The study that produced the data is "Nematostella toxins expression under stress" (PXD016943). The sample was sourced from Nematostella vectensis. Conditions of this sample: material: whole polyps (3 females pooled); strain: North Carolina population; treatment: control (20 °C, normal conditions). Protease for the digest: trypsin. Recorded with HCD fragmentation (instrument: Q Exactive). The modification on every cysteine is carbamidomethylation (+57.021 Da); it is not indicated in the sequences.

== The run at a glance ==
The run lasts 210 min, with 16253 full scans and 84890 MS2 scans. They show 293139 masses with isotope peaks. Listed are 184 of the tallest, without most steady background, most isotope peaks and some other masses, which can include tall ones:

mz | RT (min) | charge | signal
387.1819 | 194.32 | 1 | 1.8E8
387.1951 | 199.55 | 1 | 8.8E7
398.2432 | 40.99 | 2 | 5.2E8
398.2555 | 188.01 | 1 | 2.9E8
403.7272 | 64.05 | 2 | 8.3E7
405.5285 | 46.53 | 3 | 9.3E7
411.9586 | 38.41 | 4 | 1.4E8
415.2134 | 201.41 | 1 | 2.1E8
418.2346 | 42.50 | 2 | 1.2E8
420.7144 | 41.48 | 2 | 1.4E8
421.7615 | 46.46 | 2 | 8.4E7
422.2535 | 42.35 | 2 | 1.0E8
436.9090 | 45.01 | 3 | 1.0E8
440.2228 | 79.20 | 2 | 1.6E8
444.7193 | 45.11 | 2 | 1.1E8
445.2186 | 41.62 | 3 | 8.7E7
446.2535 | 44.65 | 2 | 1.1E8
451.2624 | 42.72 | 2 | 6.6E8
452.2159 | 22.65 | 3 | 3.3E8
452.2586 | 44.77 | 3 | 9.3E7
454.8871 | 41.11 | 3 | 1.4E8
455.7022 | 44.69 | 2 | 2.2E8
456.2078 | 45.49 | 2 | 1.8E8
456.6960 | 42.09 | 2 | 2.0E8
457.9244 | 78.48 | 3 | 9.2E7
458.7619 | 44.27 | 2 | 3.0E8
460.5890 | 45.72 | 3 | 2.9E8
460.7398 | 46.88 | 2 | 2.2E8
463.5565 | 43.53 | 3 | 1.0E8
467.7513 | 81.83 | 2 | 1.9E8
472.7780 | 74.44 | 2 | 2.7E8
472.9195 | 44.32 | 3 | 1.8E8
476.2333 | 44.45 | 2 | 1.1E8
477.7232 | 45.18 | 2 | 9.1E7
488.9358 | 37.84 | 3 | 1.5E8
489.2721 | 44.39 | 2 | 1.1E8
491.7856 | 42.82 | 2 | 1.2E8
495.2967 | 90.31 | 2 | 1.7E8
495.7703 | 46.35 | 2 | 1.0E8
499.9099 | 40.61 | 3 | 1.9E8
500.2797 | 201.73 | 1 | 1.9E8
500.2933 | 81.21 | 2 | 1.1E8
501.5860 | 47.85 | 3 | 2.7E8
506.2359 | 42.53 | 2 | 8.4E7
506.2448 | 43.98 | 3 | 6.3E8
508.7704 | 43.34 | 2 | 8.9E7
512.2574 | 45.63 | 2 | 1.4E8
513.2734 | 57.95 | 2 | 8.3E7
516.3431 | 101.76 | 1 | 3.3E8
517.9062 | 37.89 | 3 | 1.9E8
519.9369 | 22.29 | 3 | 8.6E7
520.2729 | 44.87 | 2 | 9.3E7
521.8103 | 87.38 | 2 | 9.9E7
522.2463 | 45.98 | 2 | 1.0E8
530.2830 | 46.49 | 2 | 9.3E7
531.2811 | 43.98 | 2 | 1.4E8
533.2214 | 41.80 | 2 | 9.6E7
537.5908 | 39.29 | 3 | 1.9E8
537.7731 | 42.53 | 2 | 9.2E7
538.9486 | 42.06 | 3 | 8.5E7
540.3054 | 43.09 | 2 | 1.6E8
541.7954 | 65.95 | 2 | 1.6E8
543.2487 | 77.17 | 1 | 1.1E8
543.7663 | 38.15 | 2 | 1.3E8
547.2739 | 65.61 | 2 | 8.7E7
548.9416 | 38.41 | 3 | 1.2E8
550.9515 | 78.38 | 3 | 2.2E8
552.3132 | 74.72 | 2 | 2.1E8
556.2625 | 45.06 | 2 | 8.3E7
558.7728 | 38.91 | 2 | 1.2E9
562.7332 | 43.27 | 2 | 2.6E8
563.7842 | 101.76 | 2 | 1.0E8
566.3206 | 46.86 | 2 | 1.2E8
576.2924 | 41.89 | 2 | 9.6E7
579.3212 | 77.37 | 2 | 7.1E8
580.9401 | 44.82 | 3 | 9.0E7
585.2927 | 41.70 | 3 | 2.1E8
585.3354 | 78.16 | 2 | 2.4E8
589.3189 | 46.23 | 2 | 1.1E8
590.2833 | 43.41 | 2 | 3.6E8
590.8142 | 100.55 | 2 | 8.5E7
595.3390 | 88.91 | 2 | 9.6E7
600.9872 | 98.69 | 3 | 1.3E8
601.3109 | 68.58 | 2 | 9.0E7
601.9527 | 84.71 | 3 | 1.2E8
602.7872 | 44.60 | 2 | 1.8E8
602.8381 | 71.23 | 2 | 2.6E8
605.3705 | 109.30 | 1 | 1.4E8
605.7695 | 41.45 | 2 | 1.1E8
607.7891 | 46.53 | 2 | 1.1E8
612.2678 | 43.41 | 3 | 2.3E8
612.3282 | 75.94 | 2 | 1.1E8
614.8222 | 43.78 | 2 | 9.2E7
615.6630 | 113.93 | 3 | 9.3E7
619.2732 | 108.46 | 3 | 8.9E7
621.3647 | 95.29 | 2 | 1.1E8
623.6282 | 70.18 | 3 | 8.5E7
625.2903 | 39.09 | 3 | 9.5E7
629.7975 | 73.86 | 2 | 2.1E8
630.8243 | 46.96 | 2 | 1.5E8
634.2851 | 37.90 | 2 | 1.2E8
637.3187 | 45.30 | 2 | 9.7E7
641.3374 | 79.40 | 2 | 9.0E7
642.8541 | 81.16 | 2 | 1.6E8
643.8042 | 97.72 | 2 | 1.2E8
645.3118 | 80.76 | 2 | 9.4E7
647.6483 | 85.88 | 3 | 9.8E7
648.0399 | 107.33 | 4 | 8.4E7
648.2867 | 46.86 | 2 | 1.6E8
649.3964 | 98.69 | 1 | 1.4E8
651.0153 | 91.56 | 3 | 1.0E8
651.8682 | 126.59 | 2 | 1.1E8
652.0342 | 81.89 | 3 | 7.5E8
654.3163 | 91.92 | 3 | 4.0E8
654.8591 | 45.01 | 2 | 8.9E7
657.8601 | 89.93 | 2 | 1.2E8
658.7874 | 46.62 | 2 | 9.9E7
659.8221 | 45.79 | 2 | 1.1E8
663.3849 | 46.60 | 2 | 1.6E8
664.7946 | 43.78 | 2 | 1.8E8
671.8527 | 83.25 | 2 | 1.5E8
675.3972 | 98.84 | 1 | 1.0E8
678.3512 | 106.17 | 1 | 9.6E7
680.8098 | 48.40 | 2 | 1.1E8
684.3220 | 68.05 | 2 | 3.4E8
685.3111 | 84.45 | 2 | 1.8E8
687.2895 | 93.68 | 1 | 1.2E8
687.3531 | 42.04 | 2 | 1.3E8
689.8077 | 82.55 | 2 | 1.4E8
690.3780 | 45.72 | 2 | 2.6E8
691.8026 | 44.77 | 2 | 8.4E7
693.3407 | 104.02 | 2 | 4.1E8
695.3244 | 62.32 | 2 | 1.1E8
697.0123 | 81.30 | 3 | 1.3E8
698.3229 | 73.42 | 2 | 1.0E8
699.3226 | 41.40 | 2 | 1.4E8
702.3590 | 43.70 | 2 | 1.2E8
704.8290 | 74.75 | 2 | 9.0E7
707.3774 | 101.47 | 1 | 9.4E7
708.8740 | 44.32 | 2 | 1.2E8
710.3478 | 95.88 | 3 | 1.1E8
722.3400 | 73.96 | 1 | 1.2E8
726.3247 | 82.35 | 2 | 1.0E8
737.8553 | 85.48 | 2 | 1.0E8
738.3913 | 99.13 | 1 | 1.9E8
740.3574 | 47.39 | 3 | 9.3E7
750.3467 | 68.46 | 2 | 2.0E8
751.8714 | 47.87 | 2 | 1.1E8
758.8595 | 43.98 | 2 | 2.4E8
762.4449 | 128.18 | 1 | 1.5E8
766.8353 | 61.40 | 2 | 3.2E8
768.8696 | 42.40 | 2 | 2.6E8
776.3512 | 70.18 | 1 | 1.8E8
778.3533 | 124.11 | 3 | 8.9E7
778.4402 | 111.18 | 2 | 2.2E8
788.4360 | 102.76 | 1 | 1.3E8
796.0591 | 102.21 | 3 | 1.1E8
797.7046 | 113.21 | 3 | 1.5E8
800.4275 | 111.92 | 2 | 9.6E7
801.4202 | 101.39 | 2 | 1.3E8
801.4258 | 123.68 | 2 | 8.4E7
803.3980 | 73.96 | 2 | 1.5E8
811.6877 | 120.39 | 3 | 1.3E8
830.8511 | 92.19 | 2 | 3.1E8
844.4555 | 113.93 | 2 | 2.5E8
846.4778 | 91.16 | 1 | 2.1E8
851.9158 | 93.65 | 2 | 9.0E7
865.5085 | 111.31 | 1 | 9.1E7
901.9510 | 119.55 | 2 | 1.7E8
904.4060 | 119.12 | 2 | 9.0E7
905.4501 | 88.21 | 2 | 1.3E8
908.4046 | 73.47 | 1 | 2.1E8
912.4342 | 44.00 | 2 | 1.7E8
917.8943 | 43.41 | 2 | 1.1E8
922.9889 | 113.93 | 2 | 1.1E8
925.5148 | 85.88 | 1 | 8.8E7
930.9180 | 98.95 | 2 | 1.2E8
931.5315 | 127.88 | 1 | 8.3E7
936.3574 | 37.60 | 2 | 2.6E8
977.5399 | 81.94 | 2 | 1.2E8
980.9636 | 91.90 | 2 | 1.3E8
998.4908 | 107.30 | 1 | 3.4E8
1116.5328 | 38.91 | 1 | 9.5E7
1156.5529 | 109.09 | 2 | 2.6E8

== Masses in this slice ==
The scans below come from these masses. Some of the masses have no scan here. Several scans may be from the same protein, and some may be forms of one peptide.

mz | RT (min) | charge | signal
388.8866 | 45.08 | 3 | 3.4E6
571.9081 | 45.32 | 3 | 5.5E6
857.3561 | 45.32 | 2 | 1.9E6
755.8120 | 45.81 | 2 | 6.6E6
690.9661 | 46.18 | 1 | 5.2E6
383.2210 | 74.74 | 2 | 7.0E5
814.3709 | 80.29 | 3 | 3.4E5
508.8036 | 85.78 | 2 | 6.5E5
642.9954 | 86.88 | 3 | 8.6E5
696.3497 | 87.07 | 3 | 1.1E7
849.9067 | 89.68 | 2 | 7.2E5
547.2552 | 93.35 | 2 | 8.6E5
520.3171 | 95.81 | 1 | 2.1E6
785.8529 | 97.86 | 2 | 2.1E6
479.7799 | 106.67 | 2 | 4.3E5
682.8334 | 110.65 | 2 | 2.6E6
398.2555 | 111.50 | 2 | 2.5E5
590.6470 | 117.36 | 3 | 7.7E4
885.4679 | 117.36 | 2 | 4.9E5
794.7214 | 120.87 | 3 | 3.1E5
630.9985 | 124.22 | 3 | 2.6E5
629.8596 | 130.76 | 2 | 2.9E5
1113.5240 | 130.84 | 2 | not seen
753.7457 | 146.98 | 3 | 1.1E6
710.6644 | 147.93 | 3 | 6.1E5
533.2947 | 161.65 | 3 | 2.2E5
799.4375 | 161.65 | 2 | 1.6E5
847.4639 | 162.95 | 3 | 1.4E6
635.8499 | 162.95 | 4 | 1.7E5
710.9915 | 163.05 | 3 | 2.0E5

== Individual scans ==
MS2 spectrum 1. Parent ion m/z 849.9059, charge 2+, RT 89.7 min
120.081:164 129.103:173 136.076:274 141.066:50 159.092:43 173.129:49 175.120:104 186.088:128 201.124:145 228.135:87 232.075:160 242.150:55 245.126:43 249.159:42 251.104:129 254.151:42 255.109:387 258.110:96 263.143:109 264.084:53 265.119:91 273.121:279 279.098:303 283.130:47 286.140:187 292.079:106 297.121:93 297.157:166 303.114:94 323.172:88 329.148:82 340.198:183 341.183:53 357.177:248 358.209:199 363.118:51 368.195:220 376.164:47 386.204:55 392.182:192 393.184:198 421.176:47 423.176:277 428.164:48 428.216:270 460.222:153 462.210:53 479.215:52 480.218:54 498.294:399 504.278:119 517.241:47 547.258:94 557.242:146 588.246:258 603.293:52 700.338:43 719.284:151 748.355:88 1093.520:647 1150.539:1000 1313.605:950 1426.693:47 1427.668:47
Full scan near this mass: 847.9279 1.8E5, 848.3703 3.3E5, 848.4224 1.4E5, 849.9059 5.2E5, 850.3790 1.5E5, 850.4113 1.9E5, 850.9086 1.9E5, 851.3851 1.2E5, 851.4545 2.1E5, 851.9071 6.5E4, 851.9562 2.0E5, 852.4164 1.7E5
Sequence: GGASIYGPTFEDEVTR
Reliability: secure, 99%
Marked peaks: 175.120 (y1 +R), 504.278 (y4 +EVT), 748.355 (y6 +ED), 1093.520 (y9 +PTF), 547.258 (y9 2+), 1150.539 (y10 +G), 1313.605 (y11 +Y), 1426.693 (y12 +I), 186.088 (b3 +GGA), 273.121 (b4 +S), 386.204 (b5 +I), 358.209 (y3-NH3), 255.109 (b4-H2O), 368.195 (b5-H2O), 245.126 (a4), 173.129 (int SI-CO), 201.124 (int SI), 120.081 (F immonium), 136.076 (Y immonium)

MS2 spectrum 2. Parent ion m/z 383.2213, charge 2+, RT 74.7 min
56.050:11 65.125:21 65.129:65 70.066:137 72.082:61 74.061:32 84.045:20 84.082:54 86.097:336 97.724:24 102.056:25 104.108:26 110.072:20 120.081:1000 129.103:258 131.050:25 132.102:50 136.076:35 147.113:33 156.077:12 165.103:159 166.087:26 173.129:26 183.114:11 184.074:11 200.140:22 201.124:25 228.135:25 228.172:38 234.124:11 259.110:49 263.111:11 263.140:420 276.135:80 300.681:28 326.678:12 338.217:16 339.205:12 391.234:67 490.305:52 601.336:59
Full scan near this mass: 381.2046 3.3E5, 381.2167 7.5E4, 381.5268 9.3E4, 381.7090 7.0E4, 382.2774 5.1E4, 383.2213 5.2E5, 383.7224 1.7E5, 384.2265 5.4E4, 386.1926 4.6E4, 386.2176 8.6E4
Sequence: none found

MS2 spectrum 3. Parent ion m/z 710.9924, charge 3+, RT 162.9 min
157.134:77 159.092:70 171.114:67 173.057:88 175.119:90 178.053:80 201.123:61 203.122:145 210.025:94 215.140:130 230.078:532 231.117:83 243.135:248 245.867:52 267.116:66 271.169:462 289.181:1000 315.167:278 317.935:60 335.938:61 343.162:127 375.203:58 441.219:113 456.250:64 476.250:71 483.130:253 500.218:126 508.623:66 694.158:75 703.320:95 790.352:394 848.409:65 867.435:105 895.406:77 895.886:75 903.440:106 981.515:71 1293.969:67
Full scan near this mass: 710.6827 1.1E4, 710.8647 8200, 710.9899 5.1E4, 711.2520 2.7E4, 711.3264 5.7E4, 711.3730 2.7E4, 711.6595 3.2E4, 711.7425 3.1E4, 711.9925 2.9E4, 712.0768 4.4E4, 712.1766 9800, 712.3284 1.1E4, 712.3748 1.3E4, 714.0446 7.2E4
Sequence: N(+0.98)GGLLEMYDSFLSDFEHR
Reliability: secure, 98%
Marked peaks: 175.119 (y1 +R), 441.219 (y3 +EH), 703.320 (y5 +DF), 790.352 (y6 +S), 903.440 (y7 +L), 173.057 (b2 +N(+0.98)G), 230.078 (b3 +G), 343.162 (b4 +L), 456.250 (b5 +L), 315.167 (a4)

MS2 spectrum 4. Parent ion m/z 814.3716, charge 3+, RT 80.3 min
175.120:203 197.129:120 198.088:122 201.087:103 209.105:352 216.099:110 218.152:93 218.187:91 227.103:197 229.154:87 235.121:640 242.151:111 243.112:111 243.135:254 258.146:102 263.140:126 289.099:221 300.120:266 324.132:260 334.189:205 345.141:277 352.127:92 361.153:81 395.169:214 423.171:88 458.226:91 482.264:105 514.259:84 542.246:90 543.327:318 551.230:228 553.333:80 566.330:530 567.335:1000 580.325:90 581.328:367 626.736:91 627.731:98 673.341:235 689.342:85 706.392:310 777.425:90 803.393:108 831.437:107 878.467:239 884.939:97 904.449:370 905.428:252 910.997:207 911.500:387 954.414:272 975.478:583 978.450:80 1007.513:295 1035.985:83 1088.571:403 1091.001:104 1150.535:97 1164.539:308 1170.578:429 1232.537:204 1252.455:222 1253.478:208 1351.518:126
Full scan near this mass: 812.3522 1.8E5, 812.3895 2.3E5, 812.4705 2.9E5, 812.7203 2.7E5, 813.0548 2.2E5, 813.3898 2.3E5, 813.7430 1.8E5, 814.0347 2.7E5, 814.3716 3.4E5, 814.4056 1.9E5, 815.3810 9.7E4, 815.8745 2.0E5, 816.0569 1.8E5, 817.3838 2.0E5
Sequence: YMNGHSDVCMGVIATNNDELAK as its M+2 isotope
Reliability: probable, 90%
Marked peaks: 218.152 (y2 +AK), 689.342 (y6), 803.393 (y7 +N), 904.449 (y8 +T), 975.478 (y9 +A), 1088.571 (y10 +I), 1252.455 (b11), 626.736 (b11 2+), 1351.518 (b12 +V), 1170.578 (y11-NH3), 978.450 (y18-H2O 2+)

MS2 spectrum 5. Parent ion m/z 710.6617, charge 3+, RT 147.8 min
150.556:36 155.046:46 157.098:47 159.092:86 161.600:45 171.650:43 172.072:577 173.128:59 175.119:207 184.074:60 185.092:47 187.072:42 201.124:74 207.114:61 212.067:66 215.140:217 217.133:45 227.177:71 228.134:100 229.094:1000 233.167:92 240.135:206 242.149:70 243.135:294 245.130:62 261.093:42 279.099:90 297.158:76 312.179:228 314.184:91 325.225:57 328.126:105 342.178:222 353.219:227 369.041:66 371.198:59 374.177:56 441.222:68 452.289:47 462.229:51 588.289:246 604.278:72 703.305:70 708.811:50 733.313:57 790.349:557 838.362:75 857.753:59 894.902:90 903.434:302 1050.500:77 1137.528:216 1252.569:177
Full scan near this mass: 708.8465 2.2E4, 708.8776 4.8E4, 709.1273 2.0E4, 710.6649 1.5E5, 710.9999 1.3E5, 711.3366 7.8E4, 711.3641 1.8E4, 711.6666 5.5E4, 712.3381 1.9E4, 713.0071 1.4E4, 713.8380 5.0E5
Against scan 3, the neutral mass is about 0.99 Da lighter. The peaks in common include that scan's y1, y3, y6 and y7. Moved by the same mass: that scan's b4 to 342.178.
Sequence: NGGLLEMYDSFLSDFEHR
Reliability: secure, 99%
Marked peaks: 175.119 (y1 +R), 312.179 (y2 +H), 441.222 (y3 +E), 588.289 (y4 +F), 790.349 (y6 +SD), 903.434 (y7 +L), 1050.500 (y8 +F), 1137.528 (y9 +S), 1252.569 (y10 +D), 838.362 (y13 2+ +EMY), 894.902 (y14 2+ +L), 172.072 (b2 +NG), 229.094 (b3 +G), 342.178 (b4 +L), 155.046 (b2-NH3), 212.067 (b3-NH3), 314.184 (a4), 173.128 (int LS-CO), 201.124 (int LS), 215.140 (int LE-CO), 227.177 (int LL), 228.134 (int GGL), 243.135 (int LE), 261.093 (int EM), 279.099 (int YD), 374.177 (int LEM)

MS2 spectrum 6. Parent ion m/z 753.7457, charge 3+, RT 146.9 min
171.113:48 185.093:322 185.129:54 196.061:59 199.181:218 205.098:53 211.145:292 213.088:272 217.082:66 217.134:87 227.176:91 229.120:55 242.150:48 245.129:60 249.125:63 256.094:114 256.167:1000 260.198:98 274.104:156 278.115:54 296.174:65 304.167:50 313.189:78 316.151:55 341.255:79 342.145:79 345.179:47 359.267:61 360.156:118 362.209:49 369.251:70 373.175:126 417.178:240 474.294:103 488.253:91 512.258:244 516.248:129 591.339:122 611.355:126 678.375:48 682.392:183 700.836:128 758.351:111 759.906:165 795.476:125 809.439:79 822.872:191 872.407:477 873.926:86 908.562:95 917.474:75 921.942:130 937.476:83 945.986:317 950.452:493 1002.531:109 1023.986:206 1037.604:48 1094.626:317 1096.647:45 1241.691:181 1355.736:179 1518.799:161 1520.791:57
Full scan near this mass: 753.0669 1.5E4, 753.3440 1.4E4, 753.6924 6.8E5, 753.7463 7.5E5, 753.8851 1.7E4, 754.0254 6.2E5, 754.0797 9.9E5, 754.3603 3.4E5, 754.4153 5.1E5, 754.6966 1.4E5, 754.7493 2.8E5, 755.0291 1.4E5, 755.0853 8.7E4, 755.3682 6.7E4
Sequence: AALLGSEVYNFGELLAHDVLK
Reliability: secure, 99%
Marked peaks: 260.198 (y2 +LK), 359.267 (y3 +V), 474.294 (y4 +D), 611.355 (y5 +H), 682.392 (y6 +A), 795.476 (y7 +L), 908.562 (y8 +L), 1037.604 (y9 +E), 1094.626 (y10 +G), 1241.691 (y11 +F), 1355.736 (y12 +N), 678.375 (y12 2+), 1518.799 (y13 +Y), 759.906 (y13 2+), 809.439 (y14 2+ +V), 917.474 (y16 2+ +SE), 945.986 (y17 2+ +G), 1002.531 (y18 2+ +L), 256.167 (b3 +AAL), 369.251 (b4 +L), 341.255 (y3-H2O), 937.476 (y17-NH3 2+), 256.094 (int GSE-H2O), 274.104 (int GSE), 316.151 (int SEV), 373.175 (int GSEV)

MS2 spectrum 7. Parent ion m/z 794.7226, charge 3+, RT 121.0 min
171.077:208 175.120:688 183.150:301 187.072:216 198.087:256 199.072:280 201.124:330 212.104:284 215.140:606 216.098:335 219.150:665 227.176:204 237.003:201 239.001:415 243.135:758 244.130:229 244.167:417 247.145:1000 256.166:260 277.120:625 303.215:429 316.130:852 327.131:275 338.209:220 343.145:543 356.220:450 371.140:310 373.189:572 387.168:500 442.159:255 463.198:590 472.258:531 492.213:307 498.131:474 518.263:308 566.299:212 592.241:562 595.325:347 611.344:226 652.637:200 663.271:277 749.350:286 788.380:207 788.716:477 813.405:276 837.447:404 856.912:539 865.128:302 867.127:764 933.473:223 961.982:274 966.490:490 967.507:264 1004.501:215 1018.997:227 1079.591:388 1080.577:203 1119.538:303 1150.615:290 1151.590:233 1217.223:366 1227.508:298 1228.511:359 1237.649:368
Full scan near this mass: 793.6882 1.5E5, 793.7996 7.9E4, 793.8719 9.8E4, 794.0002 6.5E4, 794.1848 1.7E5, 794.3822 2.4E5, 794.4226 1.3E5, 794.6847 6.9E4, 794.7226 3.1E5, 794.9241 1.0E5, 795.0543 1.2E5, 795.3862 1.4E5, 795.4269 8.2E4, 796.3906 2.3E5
Sequence: QSEGGPLSSDWSALEELYEKR as its M+1 isotope
Reliability: secure, 99%
Marked peaks: 175.120 (y1 +R), 303.215 (y2 +K), 595.325 (y4 +YE), 837.447 (y6 +EL), 966.490 (y7 +E), 1079.591 (y8 +L), 1150.615 (y9 +A), 1237.649 (y10 +S), 813.405 (y13 2+ +SDW), 856.912 (y14 2+ +S), 961.982 (y16 2+ +PL), 1018.997 (y18 2+ +GG), 216.098 (b2 +QS), 198.087 (b2-H2O), 199.072 (b2-NH3), 327.131 (b3-H2O), 442.159 (b5-NH3), 788.380 (precursor-H2O 3+), 788.716 (precursor-NH3 3+), 212.104 (int GGP)

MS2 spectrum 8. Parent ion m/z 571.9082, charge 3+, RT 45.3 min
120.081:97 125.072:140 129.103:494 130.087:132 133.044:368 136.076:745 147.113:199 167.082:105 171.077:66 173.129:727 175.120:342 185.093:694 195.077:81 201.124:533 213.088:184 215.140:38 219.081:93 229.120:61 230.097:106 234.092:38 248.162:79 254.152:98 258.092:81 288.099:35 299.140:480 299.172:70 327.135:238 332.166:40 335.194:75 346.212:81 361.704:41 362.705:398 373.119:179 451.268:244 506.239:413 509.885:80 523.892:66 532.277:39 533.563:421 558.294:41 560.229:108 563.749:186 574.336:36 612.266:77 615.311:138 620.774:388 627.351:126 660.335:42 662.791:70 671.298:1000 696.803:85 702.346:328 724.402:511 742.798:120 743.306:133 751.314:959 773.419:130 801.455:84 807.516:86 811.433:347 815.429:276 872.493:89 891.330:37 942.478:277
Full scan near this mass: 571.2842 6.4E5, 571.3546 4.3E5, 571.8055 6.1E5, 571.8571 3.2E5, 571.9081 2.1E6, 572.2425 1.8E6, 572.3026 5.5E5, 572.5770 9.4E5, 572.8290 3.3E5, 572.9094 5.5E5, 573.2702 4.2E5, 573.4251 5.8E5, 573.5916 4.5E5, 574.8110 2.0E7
Sequence: DPCTNDCERDYLR
Reliability: secure, 99%
Marked peaks: 175.120 (y1 +R), 451.268 (y3 +YL), 361.704 (y5 2+ +RD), 506.239 (y7 2+ +CE), 563.749 (y8 2+ +D), 620.774 (y9 2+ +N), 671.298 (y10 2+ +T), 751.314 (y11 2+ +C), 533.563 (y12 3+ +P), 213.088 (b2 +DP), 373.119 (b3 +C), 612.266 (y9-NH3 2+), 662.791 (y10-NH3 2+), 742.798 (y11-NH3 2+), 195.077 (b2-H2O), 185.093 (a2), 230.097 (int PC-CO), 258.092 (int PC), 133.044 (C(cam) immonium), 136.076 (Y immonium), 743.306 (y11-NH3 2+ 13C)

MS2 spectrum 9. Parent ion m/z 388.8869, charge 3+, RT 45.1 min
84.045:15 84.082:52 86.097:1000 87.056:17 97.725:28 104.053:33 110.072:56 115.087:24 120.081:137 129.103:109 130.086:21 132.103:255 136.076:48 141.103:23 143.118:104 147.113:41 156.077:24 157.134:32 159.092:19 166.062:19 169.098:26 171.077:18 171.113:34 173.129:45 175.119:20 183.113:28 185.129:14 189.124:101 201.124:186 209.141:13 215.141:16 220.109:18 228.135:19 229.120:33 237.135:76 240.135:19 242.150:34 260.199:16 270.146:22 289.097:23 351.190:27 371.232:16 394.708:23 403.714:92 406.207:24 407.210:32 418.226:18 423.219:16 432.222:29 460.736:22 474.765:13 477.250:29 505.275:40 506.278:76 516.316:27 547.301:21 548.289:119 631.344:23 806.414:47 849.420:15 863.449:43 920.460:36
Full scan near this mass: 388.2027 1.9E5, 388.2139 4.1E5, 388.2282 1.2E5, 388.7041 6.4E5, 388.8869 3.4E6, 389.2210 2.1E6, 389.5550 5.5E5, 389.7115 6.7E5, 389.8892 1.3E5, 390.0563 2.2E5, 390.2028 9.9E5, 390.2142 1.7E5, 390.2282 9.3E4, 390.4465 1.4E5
Sequence: KNKQAMSVTR as its M+2 isotope
Reliability: outside chance, 30%
Marked peaks: 175.119 (y1 +R), 351.190 (b6 2+), 394.708 (b7 2+ +S), 84.045 (Q-NH3 immonium), 84.082 (K-NH3 immonium), 87.056 (N immonium), 104.053 (M immonium)

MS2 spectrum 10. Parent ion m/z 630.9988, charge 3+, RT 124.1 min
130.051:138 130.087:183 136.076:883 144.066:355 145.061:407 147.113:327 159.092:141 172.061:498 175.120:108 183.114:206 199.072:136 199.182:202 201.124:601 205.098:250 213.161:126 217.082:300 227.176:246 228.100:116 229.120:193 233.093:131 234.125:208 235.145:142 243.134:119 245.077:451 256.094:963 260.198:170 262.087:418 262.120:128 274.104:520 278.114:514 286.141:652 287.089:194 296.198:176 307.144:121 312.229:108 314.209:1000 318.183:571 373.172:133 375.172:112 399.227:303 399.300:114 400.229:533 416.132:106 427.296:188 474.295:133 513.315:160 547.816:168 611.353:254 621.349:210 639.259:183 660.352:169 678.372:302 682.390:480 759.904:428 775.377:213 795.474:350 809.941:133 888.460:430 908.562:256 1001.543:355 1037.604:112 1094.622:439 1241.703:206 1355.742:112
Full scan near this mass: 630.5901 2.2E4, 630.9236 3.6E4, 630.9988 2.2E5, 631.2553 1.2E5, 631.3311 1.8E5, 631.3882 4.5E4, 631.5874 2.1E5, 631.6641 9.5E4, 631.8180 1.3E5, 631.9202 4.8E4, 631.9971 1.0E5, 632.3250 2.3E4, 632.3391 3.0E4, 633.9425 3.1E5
Against scan 6, this peptide measures about 368.24 Da lighter. Recurring here: scan 6's y7, y8, y9, y10, y11, y12, y12 2+ and y13 2+.
Sequence: GSEVYNFGELLAHDVLK
Reliability: secure, 99%
Marked peaks: 147.113 (y1 +K), 260.198 (y2 +L), 474.295 (y4 +DV), 611.353 (y5 +H), 682.390 (y6 +A), 795.474 (y7 +L), 908.562 (y8 +L), 1037.604 (y9 +E), 1094.622 (y10 +G), 547.816 (y10 2+), 1241.703 (y11 +F), 621.349 (y11 2+), 1355.742 (y12 +N), 678.372 (y12 2+), 759.904 (y13 2+ +Y), 145.061 (b2 +GS), 274.104 (b3 +E), 373.172 (b4 +V), 130.087 (y1-NH3), 256.094 (b3-H2O), 136.076 (Y immonium)

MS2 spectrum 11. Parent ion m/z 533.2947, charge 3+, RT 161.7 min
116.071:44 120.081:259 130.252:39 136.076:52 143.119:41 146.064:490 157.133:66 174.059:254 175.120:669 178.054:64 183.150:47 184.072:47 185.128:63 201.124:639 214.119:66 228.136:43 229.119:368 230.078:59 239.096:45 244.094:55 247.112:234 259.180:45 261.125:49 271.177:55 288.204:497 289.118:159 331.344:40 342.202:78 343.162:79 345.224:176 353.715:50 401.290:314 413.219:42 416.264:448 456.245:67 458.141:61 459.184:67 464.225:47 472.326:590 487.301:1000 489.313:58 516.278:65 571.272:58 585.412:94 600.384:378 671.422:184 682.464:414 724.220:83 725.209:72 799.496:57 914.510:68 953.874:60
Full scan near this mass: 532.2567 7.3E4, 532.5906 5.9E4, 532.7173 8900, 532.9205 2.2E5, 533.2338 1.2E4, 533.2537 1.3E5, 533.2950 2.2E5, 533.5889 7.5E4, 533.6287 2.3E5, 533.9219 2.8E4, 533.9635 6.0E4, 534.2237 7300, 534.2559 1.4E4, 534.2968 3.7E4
Sequence: DLINDLDQALAAAVR
Reliability: secure, 99%
Marked peaks: 175.120 (y1 +R), 345.224 (y3 +AV), 416.264 (y4 +A), 487.301 (y5 +A), 600.384 (y6 +L), 671.422 (y7 +A), 914.510 (y9 +DQ), 229.119 (b2 +DL), 342.202 (b3 +I), 456.245 (b4 +N), 571.272 (b5 +D), 201.124 (a2), 157.133 (int AL-CO), 185.128 (int AL), 214.119 (int AAA), 228.136 (int IN), 230.078 (int ND), 244.094 (int DQ), 343.162 (int IND)

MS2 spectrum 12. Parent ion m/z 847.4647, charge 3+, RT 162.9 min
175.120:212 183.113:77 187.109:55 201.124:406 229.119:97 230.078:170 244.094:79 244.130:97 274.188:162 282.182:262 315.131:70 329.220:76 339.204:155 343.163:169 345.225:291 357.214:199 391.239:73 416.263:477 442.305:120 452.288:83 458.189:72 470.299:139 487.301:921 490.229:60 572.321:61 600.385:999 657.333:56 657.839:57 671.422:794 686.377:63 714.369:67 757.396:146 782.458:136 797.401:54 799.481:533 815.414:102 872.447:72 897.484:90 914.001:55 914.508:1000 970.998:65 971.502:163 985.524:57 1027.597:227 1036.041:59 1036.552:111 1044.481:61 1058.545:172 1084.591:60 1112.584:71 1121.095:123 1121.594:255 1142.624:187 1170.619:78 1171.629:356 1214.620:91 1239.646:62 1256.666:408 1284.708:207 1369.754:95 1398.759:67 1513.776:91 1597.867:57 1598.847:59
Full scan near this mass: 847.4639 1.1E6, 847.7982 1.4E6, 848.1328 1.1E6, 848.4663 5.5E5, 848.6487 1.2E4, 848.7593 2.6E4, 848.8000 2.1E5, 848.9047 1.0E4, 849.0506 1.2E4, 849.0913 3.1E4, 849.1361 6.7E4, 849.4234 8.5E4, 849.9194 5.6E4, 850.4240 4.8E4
Against scan 11, this peptide measures about 942.51 Da heavier. Recurring here: scan 11's y1, y3, y4, y5, y6, y7 and y9. Shifted by that mass: that scan's b2 to 1171.629 (b11 here), b3 to 1284.708 (b12 here), b4 to 1398.759 (b13 here), b5 to 1513.776 (b14 here).
Sequence: LSVGLEDTKDLINDLDQALAAAVR
Reliability: secure, 99%
Marked peaks: 175.120 (y1 +R), 274.188 (y2 +V), 345.225 (y3 +A), 416.263 (y4 +A), 487.301 (y5 +A), 600.385 (y6 +L), 671.422 (y7 +A), 799.481 (y8 +Q), 914.508 (y9 +D), 1027.597 (y10 +L), 1142.624 (y11 +D), 1256.666 (y12 +N), 1369.754 (y13 +I), 1597.867 (y15 +DL), 914.001 (y17 2+ +TK), 1036.041 (y19 2+ +ED), 1121.095 (y21 2+ +GL), 1170.619 (y22 2+ +V), 201.124 (b2 +LS), 357.214 (b4 +VG), 470.299 (b5 +L), 714.369 (b7 +ED), 815.414 (b8 +T), 1058.545 (b10 +KD), 1171.629 (b11 +L), 1284.708 (b12 +I), 1398.759 (b13 +N), 1513.776 (b14 +D), 757.396 (b14 2+), 970.998 (b18 2+), 782.458 (y8-NH3), 897.484 (y9-NH3), 1239.646 (y12-NH3), 1112.584 (y21-NH3 2+), 183.113 (b2-H2O), 282.182 (b3-H2O), 339.204 (b4-H2O), 452.288 (b5-H2O), 797.401 (b8-H2O), 329.220 (a4), 442.305 (a5), 686.377 (a7), 187.109 (int SV), 229.119 (int DL), 230.078 (int ND), 244.094 (int DQ), 244.130 (int KD), 315.131 (int DQA), 343.163 (int IND), 458.189 (int NDLD), 1036.552 (y19 2+ 13C), 1121.594 (y21 2+ 13C)

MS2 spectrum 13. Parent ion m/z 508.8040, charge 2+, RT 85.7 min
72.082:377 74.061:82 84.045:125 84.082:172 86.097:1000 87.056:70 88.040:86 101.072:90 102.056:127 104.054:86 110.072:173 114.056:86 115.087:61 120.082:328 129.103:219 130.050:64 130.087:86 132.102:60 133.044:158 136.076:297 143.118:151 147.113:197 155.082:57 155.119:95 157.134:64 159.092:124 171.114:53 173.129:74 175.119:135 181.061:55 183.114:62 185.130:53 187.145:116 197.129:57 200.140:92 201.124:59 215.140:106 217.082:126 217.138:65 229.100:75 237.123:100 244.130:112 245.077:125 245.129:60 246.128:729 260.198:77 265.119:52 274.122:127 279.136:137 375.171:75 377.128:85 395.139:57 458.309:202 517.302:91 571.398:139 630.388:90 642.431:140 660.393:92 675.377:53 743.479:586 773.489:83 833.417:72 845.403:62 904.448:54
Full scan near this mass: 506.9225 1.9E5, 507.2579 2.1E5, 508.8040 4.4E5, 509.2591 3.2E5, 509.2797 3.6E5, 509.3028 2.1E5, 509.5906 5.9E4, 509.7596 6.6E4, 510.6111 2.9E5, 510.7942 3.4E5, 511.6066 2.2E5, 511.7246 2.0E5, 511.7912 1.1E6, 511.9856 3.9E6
Sequence: CLTAIGIIR
Reliability: secure, 99%
Marked peaks: 175.119 (y1 +R), 458.309 (y4 +GII), 571.398 (y5 +I), 642.431 (y6 +A), 743.479 (y7 +T), 274.122 (b2 +CL), 375.171 (b3 +T), 133.044 (a1), 246.128 (a2), 74.061 (T immonium), 86.097 (L/I immonium)

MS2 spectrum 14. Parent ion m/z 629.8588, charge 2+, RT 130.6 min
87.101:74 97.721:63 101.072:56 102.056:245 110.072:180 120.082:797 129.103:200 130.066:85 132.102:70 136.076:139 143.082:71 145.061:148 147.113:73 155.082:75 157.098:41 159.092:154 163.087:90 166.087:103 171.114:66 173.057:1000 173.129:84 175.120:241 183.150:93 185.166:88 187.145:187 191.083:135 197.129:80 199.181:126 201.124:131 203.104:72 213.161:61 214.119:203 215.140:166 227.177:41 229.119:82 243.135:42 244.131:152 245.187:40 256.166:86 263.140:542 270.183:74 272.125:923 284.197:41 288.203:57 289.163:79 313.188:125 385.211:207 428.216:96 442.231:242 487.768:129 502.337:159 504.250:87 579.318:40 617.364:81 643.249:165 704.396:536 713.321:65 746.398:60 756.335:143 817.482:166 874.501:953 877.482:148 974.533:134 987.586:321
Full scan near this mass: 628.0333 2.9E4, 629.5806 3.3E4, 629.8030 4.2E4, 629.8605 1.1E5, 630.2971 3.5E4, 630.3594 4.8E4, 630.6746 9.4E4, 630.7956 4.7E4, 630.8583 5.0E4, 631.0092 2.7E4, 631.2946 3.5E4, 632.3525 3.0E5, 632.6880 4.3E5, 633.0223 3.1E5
Sequence: (+43.01)-EVLGISDTLIR
Reliability: probable, 90%
Marked peaks: 175.120 (y1 +R), 288.203 (y2 +I), 502.337 (y4 +TL), 617.364 (y5 +D), 704.396 (y6 +S), 817.482 (y7 +I), 874.501 (y8 +G), 987.586 (y9 +L), 173.057 (b1 +(+43.01)-E), 272.125 (b2 +V), 385.211 (b3 +L), 442.231 (b4 +G), 145.061 (a1), 244.131 (a2), 171.114 (int LG), 173.129 (int IS-CO), 185.166 (int VL-CO), 187.145 (int TL-CO), 197.129 (int TL-H2O), 199.181 (int LI-CO), 201.124 (int IS), 213.161 (int VL), 215.140 (int TL), 227.177 (int LI), 270.183 (int VLG), 284.197 (int LGI), 102.056 (E immonium)

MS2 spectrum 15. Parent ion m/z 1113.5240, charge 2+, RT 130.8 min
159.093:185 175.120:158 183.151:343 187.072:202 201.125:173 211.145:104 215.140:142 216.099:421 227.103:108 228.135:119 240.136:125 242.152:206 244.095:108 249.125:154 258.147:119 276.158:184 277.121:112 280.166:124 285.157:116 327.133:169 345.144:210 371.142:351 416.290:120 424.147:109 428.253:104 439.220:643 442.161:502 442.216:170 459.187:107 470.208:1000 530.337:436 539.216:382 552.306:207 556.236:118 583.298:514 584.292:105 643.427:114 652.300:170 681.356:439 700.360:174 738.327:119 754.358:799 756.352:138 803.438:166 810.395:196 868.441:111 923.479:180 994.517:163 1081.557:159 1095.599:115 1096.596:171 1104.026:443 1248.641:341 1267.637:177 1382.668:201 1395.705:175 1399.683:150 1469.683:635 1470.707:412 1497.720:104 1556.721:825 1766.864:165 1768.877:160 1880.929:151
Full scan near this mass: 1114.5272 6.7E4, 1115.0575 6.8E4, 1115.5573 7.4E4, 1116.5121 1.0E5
Sequence: QSEGGPLSSDWSALEELYEK as its M+1 isotope
Reliability: secure, 99%
Marked peaks: 276.158 (y2 +EK), 439.220 (y3 +Y), 552.306 (y4 +L), 681.356 (y5 +E), 810.395 (y6 +E), 923.479 (y7 +L), 994.517 (y8 +A), 1081.557 (y9 +S), 1267.637 (y10 +W), 1382.668 (y11 +D), 1469.683 (y12 +S), 1556.721 (y13 +S), 1766.864 (y15 +PL), 1880.929 (y17 +GG), 216.099 (b2 +QS), 345.144 (b3 +E), 459.187 (b5 +GG), 556.236 (b6 +P), 756.352 (b8 +LS), 258.147 (y2-H2O), 327.133 (b3-H2O), 442.161 (b5-NH3), 539.216 (b6-NH3), 652.300 (b7-NH3), 1104.026 (precursor-H2O 2+), 183.151 (int PL-CO), 187.072 (int EG), 201.125 (int LS), 211.145 (int PL), 244.095 (int EGG), 159.093 (W immonium)

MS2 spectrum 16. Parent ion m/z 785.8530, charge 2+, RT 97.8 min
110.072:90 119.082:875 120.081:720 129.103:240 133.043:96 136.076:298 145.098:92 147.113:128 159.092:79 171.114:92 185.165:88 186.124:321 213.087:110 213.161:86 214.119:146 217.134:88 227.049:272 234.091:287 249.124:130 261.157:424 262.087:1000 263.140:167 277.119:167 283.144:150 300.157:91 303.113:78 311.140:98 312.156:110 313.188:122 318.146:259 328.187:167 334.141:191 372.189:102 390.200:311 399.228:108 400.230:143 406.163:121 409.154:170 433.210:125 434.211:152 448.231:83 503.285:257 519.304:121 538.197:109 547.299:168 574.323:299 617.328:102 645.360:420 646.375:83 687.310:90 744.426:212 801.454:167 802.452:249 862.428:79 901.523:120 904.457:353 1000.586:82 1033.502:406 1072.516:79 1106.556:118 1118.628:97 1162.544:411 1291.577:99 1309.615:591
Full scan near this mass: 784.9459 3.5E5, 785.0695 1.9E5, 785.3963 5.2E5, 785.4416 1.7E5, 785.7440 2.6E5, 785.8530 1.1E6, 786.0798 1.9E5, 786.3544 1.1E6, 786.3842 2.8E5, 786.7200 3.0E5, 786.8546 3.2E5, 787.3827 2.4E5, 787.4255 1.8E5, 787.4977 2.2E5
Sequence: TCFEECVAALEGGK
Reliability: secure, 99%
Marked peaks: 147.113 (y1 +K), 261.157 (y3 +GG), 390.200 (y4 +E), 503.285 (y5 +L), 574.323 (y6 +A), 645.360 (y7 +A), 744.426 (y8 +V), 904.457 (y9 +C), 1033.502 (y10 +E), 1162.544 (y11 +E), 1309.615 (y12 +F), 262.087 (b2 +TC), 409.154 (b3 +F), 538.197 (b4 +E), 129.103 (y1-H2O), 186.124 (y2-H2O), 372.189 (y4-H2O), 234.091 (a2), 171.114 (int VA), 249.124 (int FE-CO), 277.119 (int FE), 300.157 (int LEG), 406.163 (int FEE), 120.081 (F immonium), 133.043 (C(cam) immonium)

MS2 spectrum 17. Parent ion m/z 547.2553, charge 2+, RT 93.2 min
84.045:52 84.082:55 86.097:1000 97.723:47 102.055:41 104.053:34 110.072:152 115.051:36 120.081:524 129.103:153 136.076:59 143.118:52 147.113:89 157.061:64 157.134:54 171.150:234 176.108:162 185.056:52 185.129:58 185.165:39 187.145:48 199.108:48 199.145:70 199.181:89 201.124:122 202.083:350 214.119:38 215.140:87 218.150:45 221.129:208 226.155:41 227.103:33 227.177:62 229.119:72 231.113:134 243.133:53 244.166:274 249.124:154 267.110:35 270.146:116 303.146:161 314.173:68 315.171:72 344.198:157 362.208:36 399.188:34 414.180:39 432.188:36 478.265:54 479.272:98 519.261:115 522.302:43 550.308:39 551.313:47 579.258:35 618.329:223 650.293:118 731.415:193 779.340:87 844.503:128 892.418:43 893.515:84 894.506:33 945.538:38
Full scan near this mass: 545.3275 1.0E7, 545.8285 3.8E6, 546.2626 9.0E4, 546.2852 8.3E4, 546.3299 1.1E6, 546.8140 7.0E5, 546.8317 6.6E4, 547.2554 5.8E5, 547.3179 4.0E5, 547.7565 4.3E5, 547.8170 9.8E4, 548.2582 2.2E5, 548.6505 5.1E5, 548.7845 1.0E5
Sequence: SNLEAFEHF
Reliability: secure, 99%
Marked peaks: 303.146 (y2 +HF), 432.188 (y3 +E), 579.258 (y4 +F), 650.293 (y5 +A), 779.340 (y6 +E), 892.418 (y7 +L), 202.083 (b2 +SN), 315.171 (b3 +L), 414.180 (y3-H2O), 185.056 (b2-NH3), 314.173 (int LEA), 84.045 (E-H2O immonium), 86.097 (L/I immonium), 102.055 (E immonium), 110.072 (H immonium), 120.081 (F immonium)

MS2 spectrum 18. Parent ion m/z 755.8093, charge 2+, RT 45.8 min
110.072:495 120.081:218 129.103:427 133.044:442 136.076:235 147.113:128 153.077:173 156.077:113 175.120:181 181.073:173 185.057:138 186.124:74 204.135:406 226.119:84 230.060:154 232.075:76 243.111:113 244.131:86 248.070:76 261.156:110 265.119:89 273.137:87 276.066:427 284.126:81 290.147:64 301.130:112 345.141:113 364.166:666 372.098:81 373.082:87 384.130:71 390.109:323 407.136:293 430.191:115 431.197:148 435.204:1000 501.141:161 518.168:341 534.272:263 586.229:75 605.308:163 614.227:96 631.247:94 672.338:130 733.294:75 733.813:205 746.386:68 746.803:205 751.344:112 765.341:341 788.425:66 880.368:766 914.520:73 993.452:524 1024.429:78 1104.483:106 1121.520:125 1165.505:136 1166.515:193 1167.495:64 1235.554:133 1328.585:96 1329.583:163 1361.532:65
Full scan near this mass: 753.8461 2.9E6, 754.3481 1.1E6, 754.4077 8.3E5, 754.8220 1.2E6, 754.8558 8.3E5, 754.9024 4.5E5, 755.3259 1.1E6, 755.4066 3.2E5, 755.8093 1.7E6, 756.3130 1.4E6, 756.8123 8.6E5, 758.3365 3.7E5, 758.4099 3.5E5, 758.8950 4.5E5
Sequence: CDNQLDCAVACGK
Reliability: probable, 90%
Marked peaks: 147.113 (y1 +K), 204.135 (y2 +G), 364.166 (y3 +C), 435.204 (y4 +A), 534.272 (y5 +V), 605.308 (y6 +A), 765.341 (y7 +C), 880.368 (y8 +D), 993.452 (y9 +L), 1121.520 (y10 +Q), 1235.554 (y11 +N), 276.066 (b2 +CD), 390.109 (b3 +N), 518.168 (b4 +Q), 631.247 (b5 +L), 129.103 (y1-H2O), 186.124 (y2-H2O), 1104.483 (y10-NH3), 372.098 (b3-H2O), 373.082 (b3-NH3), 501.141 (b4-NH3), 614.227 (b5-NH3), 133.044 (a1), 248.070 (a2), 746.803 (precursor-H2O 2+), 232.075 (int CA), 243.111 (int NQ)

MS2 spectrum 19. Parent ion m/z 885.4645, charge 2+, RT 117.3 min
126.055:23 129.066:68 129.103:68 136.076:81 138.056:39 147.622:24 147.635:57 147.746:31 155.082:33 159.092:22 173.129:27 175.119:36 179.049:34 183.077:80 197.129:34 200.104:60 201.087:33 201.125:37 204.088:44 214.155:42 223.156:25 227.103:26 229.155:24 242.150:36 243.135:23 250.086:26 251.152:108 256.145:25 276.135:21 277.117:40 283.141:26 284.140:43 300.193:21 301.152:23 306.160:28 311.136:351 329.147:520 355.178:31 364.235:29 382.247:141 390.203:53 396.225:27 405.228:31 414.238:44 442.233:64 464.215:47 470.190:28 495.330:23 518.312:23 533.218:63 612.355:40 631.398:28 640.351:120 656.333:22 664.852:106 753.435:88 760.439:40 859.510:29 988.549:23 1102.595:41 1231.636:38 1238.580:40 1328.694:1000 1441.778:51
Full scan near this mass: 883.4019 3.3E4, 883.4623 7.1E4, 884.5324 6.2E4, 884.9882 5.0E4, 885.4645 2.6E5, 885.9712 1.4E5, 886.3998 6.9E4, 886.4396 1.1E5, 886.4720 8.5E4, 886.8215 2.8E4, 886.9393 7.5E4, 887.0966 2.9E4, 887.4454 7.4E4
Sequence: EAQIPENEVELLVMR
Reliability: secure, 99%
Marked peaks: 175.119 (y1 +R), 306.160 (y2 +M), 405.228 (y3 +V), 518.312 (y4 +L), 631.398 (y5 +L), 760.439 (y6 +E), 859.510 (y7 +V), 988.549 (y8 +E), 1102.595 (y9 +N), 1231.636 (y10 +E), 1328.694 (y11 +P), 664.852 (y11 2+), 1441.778 (y12 +I), 201.087 (b2 +EA), 329.147 (b3 +Q), 442.233 (b4 +I), 656.333 (y11-NH3 2+), 183.077 (b2-H2O), 311.136 (b3-H2O), 301.152 (a3), 414.238 (a4), 200.104 (int AQ), 214.155 (int QI-CO), 227.103 (int PE), 242.150 (int QI), 243.135 (int EL), 470.190 (int PENE)

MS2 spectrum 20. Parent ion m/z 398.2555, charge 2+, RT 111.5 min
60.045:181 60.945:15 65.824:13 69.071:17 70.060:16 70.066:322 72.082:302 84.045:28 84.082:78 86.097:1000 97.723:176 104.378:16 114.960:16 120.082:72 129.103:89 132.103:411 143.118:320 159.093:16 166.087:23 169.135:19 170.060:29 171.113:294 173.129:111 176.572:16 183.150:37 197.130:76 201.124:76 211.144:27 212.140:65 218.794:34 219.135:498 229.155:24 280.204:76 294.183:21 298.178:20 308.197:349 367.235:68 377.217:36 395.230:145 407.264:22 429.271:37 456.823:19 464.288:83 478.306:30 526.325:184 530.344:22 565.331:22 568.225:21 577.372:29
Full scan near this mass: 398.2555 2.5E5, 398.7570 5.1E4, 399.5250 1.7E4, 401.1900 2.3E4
Sequence: AVVPPISL
Reliability: secure, 98%
Marked peaks: 132.103 (y1 +L), 219.135 (y2 +S), 429.271 (y4 +PI), 526.325 (y5 +P), 171.113 (b2 +AV), 367.235 (b4 +VP), 464.288 (b5 +P), 577.372 (b6 +I), 201.124 (y2-H2O), 143.118 (a2), 169.135 (int VP-CO), 183.150 (int PI-CO), 197.130 (int VP), 211.144 (int PI), 294.183 (int VPP), 298.178 (int PIS), 308.197 (int PPI), 395.230 (int PPIS), 407.264 (int VPPI), 60.045 (S immonium), 70.066 (P immonium), 72.082 (V immonium), 86.097 (L/I immonium)

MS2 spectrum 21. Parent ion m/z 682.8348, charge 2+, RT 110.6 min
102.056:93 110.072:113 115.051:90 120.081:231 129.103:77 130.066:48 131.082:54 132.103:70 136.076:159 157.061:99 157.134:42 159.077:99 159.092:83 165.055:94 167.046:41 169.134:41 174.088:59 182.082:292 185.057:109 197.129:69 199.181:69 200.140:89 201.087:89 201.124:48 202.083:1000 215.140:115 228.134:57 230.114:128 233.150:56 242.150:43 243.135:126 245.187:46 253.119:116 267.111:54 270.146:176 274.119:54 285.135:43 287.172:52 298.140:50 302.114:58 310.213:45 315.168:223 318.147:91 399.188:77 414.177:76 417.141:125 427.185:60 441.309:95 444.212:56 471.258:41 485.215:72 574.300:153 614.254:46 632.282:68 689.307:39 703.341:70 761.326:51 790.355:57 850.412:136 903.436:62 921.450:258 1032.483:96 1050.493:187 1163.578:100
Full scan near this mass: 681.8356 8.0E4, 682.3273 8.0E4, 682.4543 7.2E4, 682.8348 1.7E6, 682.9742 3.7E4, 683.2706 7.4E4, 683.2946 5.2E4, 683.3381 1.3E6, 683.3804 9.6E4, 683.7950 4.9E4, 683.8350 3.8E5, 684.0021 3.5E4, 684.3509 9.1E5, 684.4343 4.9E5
Relative to scan 17, this peptide measures about 271.16 Da heavier. Recurring here: that scan's b2 and b3. Shifted by that mass: scan 17's y2 to 574.300 (y5 here), y3 to 703.341 (y6 here), y4 to 850.412 (y7 here), y5 to 921.450 (y8 here), y6 to 1050.493 (y9 here).
Sequence: SNLEAFEHFGTL
Reliability: secure, 99%
Marked peaks: 132.103 (y1 +L), 233.150 (y2 +T), 574.300 (y5 +HFG), 703.341 (y6 +E), 850.412 (y7 +F), 921.450 (y8 +A), 1050.493 (y9 +E), 1163.578 (y10 +L), 202.083 (b2 +SN), 315.168 (b3 +L), 444.212 (b4 +E), 215.140 (y2-H2O), 903.436 (y8-H2O), 1032.483 (y9-H2O), 185.057 (b2-NH3), 298.140 (b3-NH3), 427.185 (b4-NH3), 174.088 (a2), 287.172 (a3), 131.082 (int GT-CO), 159.077 (int GT), 200.140 (int NL-CO), 201.087 (int EA), 228.134 (int NL), 243.135 (int LE), 267.111 (int EH), 285.135 (int HF), 414.177 (int FEH), 485.215 (int AFEH), 102.056 (E immonium), 110.072 (H immonium), 120.081 (F immonium)

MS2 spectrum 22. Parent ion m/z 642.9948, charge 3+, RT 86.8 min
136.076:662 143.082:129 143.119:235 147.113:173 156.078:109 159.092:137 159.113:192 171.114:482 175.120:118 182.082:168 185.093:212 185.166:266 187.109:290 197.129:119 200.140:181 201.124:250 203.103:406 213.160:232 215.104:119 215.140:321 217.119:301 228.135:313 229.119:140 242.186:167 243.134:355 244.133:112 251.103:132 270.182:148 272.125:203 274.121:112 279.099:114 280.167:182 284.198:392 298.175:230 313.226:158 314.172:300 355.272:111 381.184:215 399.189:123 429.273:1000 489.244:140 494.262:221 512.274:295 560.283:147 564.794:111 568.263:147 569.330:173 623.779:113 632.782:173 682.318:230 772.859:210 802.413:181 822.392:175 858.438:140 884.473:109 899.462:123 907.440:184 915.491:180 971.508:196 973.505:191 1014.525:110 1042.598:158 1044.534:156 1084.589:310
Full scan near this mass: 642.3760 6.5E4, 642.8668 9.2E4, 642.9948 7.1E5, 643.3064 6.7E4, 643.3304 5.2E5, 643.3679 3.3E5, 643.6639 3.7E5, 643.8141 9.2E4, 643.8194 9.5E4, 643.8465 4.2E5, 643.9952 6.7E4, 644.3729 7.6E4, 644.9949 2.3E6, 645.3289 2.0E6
Sequence: IGLVETNADDRPLHDVY
Reliability: favoured, 80%
Marked peaks: 182.082 (y1 +Y), 772.859 (y13 2+), 822.392 (y14 2+ +V), 907.440 (y16 2+ +GL), 171.114 (b2 +IG), 284.198 (b3 +L), 143.119 (a2), 136.076 (Y immonium)

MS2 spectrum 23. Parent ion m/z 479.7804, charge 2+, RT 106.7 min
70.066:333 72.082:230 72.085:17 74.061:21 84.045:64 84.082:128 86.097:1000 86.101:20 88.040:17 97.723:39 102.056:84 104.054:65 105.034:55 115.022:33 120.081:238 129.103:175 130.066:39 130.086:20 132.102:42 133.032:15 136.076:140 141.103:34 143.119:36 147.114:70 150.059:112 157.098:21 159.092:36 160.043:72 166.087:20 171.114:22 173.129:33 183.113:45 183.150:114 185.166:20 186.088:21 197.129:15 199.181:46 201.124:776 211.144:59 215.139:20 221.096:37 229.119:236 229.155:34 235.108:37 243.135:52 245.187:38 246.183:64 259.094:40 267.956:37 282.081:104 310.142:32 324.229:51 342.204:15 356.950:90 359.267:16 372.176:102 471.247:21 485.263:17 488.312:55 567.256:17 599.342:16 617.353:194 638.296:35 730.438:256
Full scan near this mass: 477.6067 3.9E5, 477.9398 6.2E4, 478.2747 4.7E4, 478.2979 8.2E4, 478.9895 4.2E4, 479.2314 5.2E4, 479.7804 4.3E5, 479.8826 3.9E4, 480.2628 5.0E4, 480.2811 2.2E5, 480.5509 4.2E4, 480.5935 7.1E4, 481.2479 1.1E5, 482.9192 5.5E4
Sequence: DLIEEIVK
Reliability: secure, 99%
Marked peaks: 147.114 (y1 +K), 246.183 (y2 +V), 359.267 (y3 +I), 488.312 (y4 +E), 617.353 (y5 +E), 730.438 (y6 +I), 229.119 (b2 +DL), 342.204 (b3 +I), 471.247 (b4 +E), 129.103 (y1-H2O), 130.086 (y1-NH3), 229.155 (y2-NH3), 599.342 (y5-H2O), 88.040 (a1), 201.124 (a2), 215.139 (int IE-CO), 243.135 (int IE), 259.094 (int EE), 372.176 (int IEE), 485.263 (int LIEE), 72.082 (V immonium), 84.045 (E-H2O immonium), 84.082 (K-NH3 immonium), 86.097 (L/I immonium), 102.056 (E immonium)

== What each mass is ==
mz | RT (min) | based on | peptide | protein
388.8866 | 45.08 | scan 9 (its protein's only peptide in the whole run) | KNKQAMSVTR as its M+2 isotope (only a guess) | DUF7869 domain-containing protein (A7S3K3), if the peptide is right (rests on one peptide)
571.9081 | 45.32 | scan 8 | DPCTNDCERDYLR | Uncharacterized protein (A7RFL4)
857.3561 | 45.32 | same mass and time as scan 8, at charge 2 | DPCTNDCERDYLR | Uncharacterized protein (A7RFL4)
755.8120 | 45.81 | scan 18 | CDNQLDCAVACGK | Uncharacterized protein (A7RFL4)
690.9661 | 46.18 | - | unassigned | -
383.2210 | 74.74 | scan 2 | unassigned | -
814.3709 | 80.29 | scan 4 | YMNGHSDVCMGVIATNNDELAK as its M+2 isotope | cystathionine gamma-lyase (A7S143)
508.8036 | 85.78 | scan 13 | CLTAIGIIR | 26S proteasome non-ATPase regulatory subunit 13 (A7RF73)
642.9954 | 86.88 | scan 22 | IGLVETNADDRPLHDVY (uncertain) | Peptidyl-prolyl cis-trans isomerase (A7SJU0), if the peptide is right
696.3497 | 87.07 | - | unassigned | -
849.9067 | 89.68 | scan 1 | GGASIYGPTFEDEVTR | Peptidyl-prolyl cis-trans isomerase (A7SJU0)
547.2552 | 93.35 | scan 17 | SNLEAFEHF | cystathionine gamma-lyase (A7S143)
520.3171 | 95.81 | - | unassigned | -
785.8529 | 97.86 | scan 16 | TCFEECVAALEGGK | cystathionine gamma-lyase (A7S143)
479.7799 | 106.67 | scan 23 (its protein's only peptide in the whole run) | DLIEEIVK | Mab21-like 2 (A7S0T1) (rests on one peptide)
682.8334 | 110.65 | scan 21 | SNLEAFEHFGTL | cystathionine gamma-lyase (A7S143)
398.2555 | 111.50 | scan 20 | AVVPPISL | cystathionine gamma-lyase (A7S143)
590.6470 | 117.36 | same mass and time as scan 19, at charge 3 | EAQIPENEVELLVMR | 26S proteasome non-ATPase regulatory subunit 13 (A7RF73)
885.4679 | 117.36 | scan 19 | EAQIPENEVELLVMR | 26S proteasome non-ATPase regulatory subunit 13 (A7RF73)
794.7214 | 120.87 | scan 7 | QSEGGPLSSDWSALEELYEKR as its M+1 isotope | 26S proteasome non-ATPase regulatory subunit 13 (A7RF73)
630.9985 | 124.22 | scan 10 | GSEVYNFGELLAHDVLK | 26S proteasome non-ATPase regulatory subunit 13 (A7RF73)
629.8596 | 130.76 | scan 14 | (+43.01)-EVLGISDTLIR | cystathionine gamma-lyase (A7S143)
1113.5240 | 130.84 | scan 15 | QSEGGPLSSDWSALEELYEK as its M+1 isotope | 26S proteasome non-ATPase regulatory subunit 13 (A7RF73)
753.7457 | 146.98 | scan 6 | AALLGSEVYNFGELLAHDVLK | 26S proteasome non-ATPase regulatory subunit 13 (A7RF73)
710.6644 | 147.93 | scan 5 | NGGLLEMYDSFLSDFEHR | 26S proteasome non-ATPase regulatory subunit 13 (A7RF73)
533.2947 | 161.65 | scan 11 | DLINDLDQALAAAVR | cystathionine gamma-lyase (A7S143)
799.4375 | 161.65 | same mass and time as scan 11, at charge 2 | DLINDLDQALAAAVR | cystathionine gamma-lyase (A7S143)
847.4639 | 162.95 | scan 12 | LSVGLEDTKDLINDLDQALAAAVR | cystathionine gamma-lyase (A7S143)
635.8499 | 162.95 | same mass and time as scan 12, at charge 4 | LSVGLEDTKDLINDLDQALAAAVR | cystathionine gamma-lyase (A7S143)
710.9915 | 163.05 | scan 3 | N(+0.98)GGLLEMYDSFLSDFEHR | 26S proteasome non-ATPase regulatory subunit 13 (A7RF73)

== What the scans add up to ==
- Scans 3, 5, 6, 7, 10, 13, 15 and 19: 7 peptides of 26S proteasome non-ATPase regulatory subunit 13 (NEMVEDRAFT_v1g79078, A7RF73). These scans cover residues 12-32, 53-70, 114-122, 203-223 and 299-313 of its 376 residues.
- Scans 4, 11, 12, 14, 16, 17, 20 and 21: 8 peptides of cystathionine gamma-lyase (NEMVEDRAFT_v1g184363, A7S143). These scans cover residues 7-18, 33-40, 66-79, 211-232 and 363-397 of its 400 residues.
- Scans 8 and 18: 2 peptides of Uncharacterized protein (NEMVEDRAFT_v1g231726, A7RFL4). These scans cover residues 57-69 and 74-86 of its 113 residues.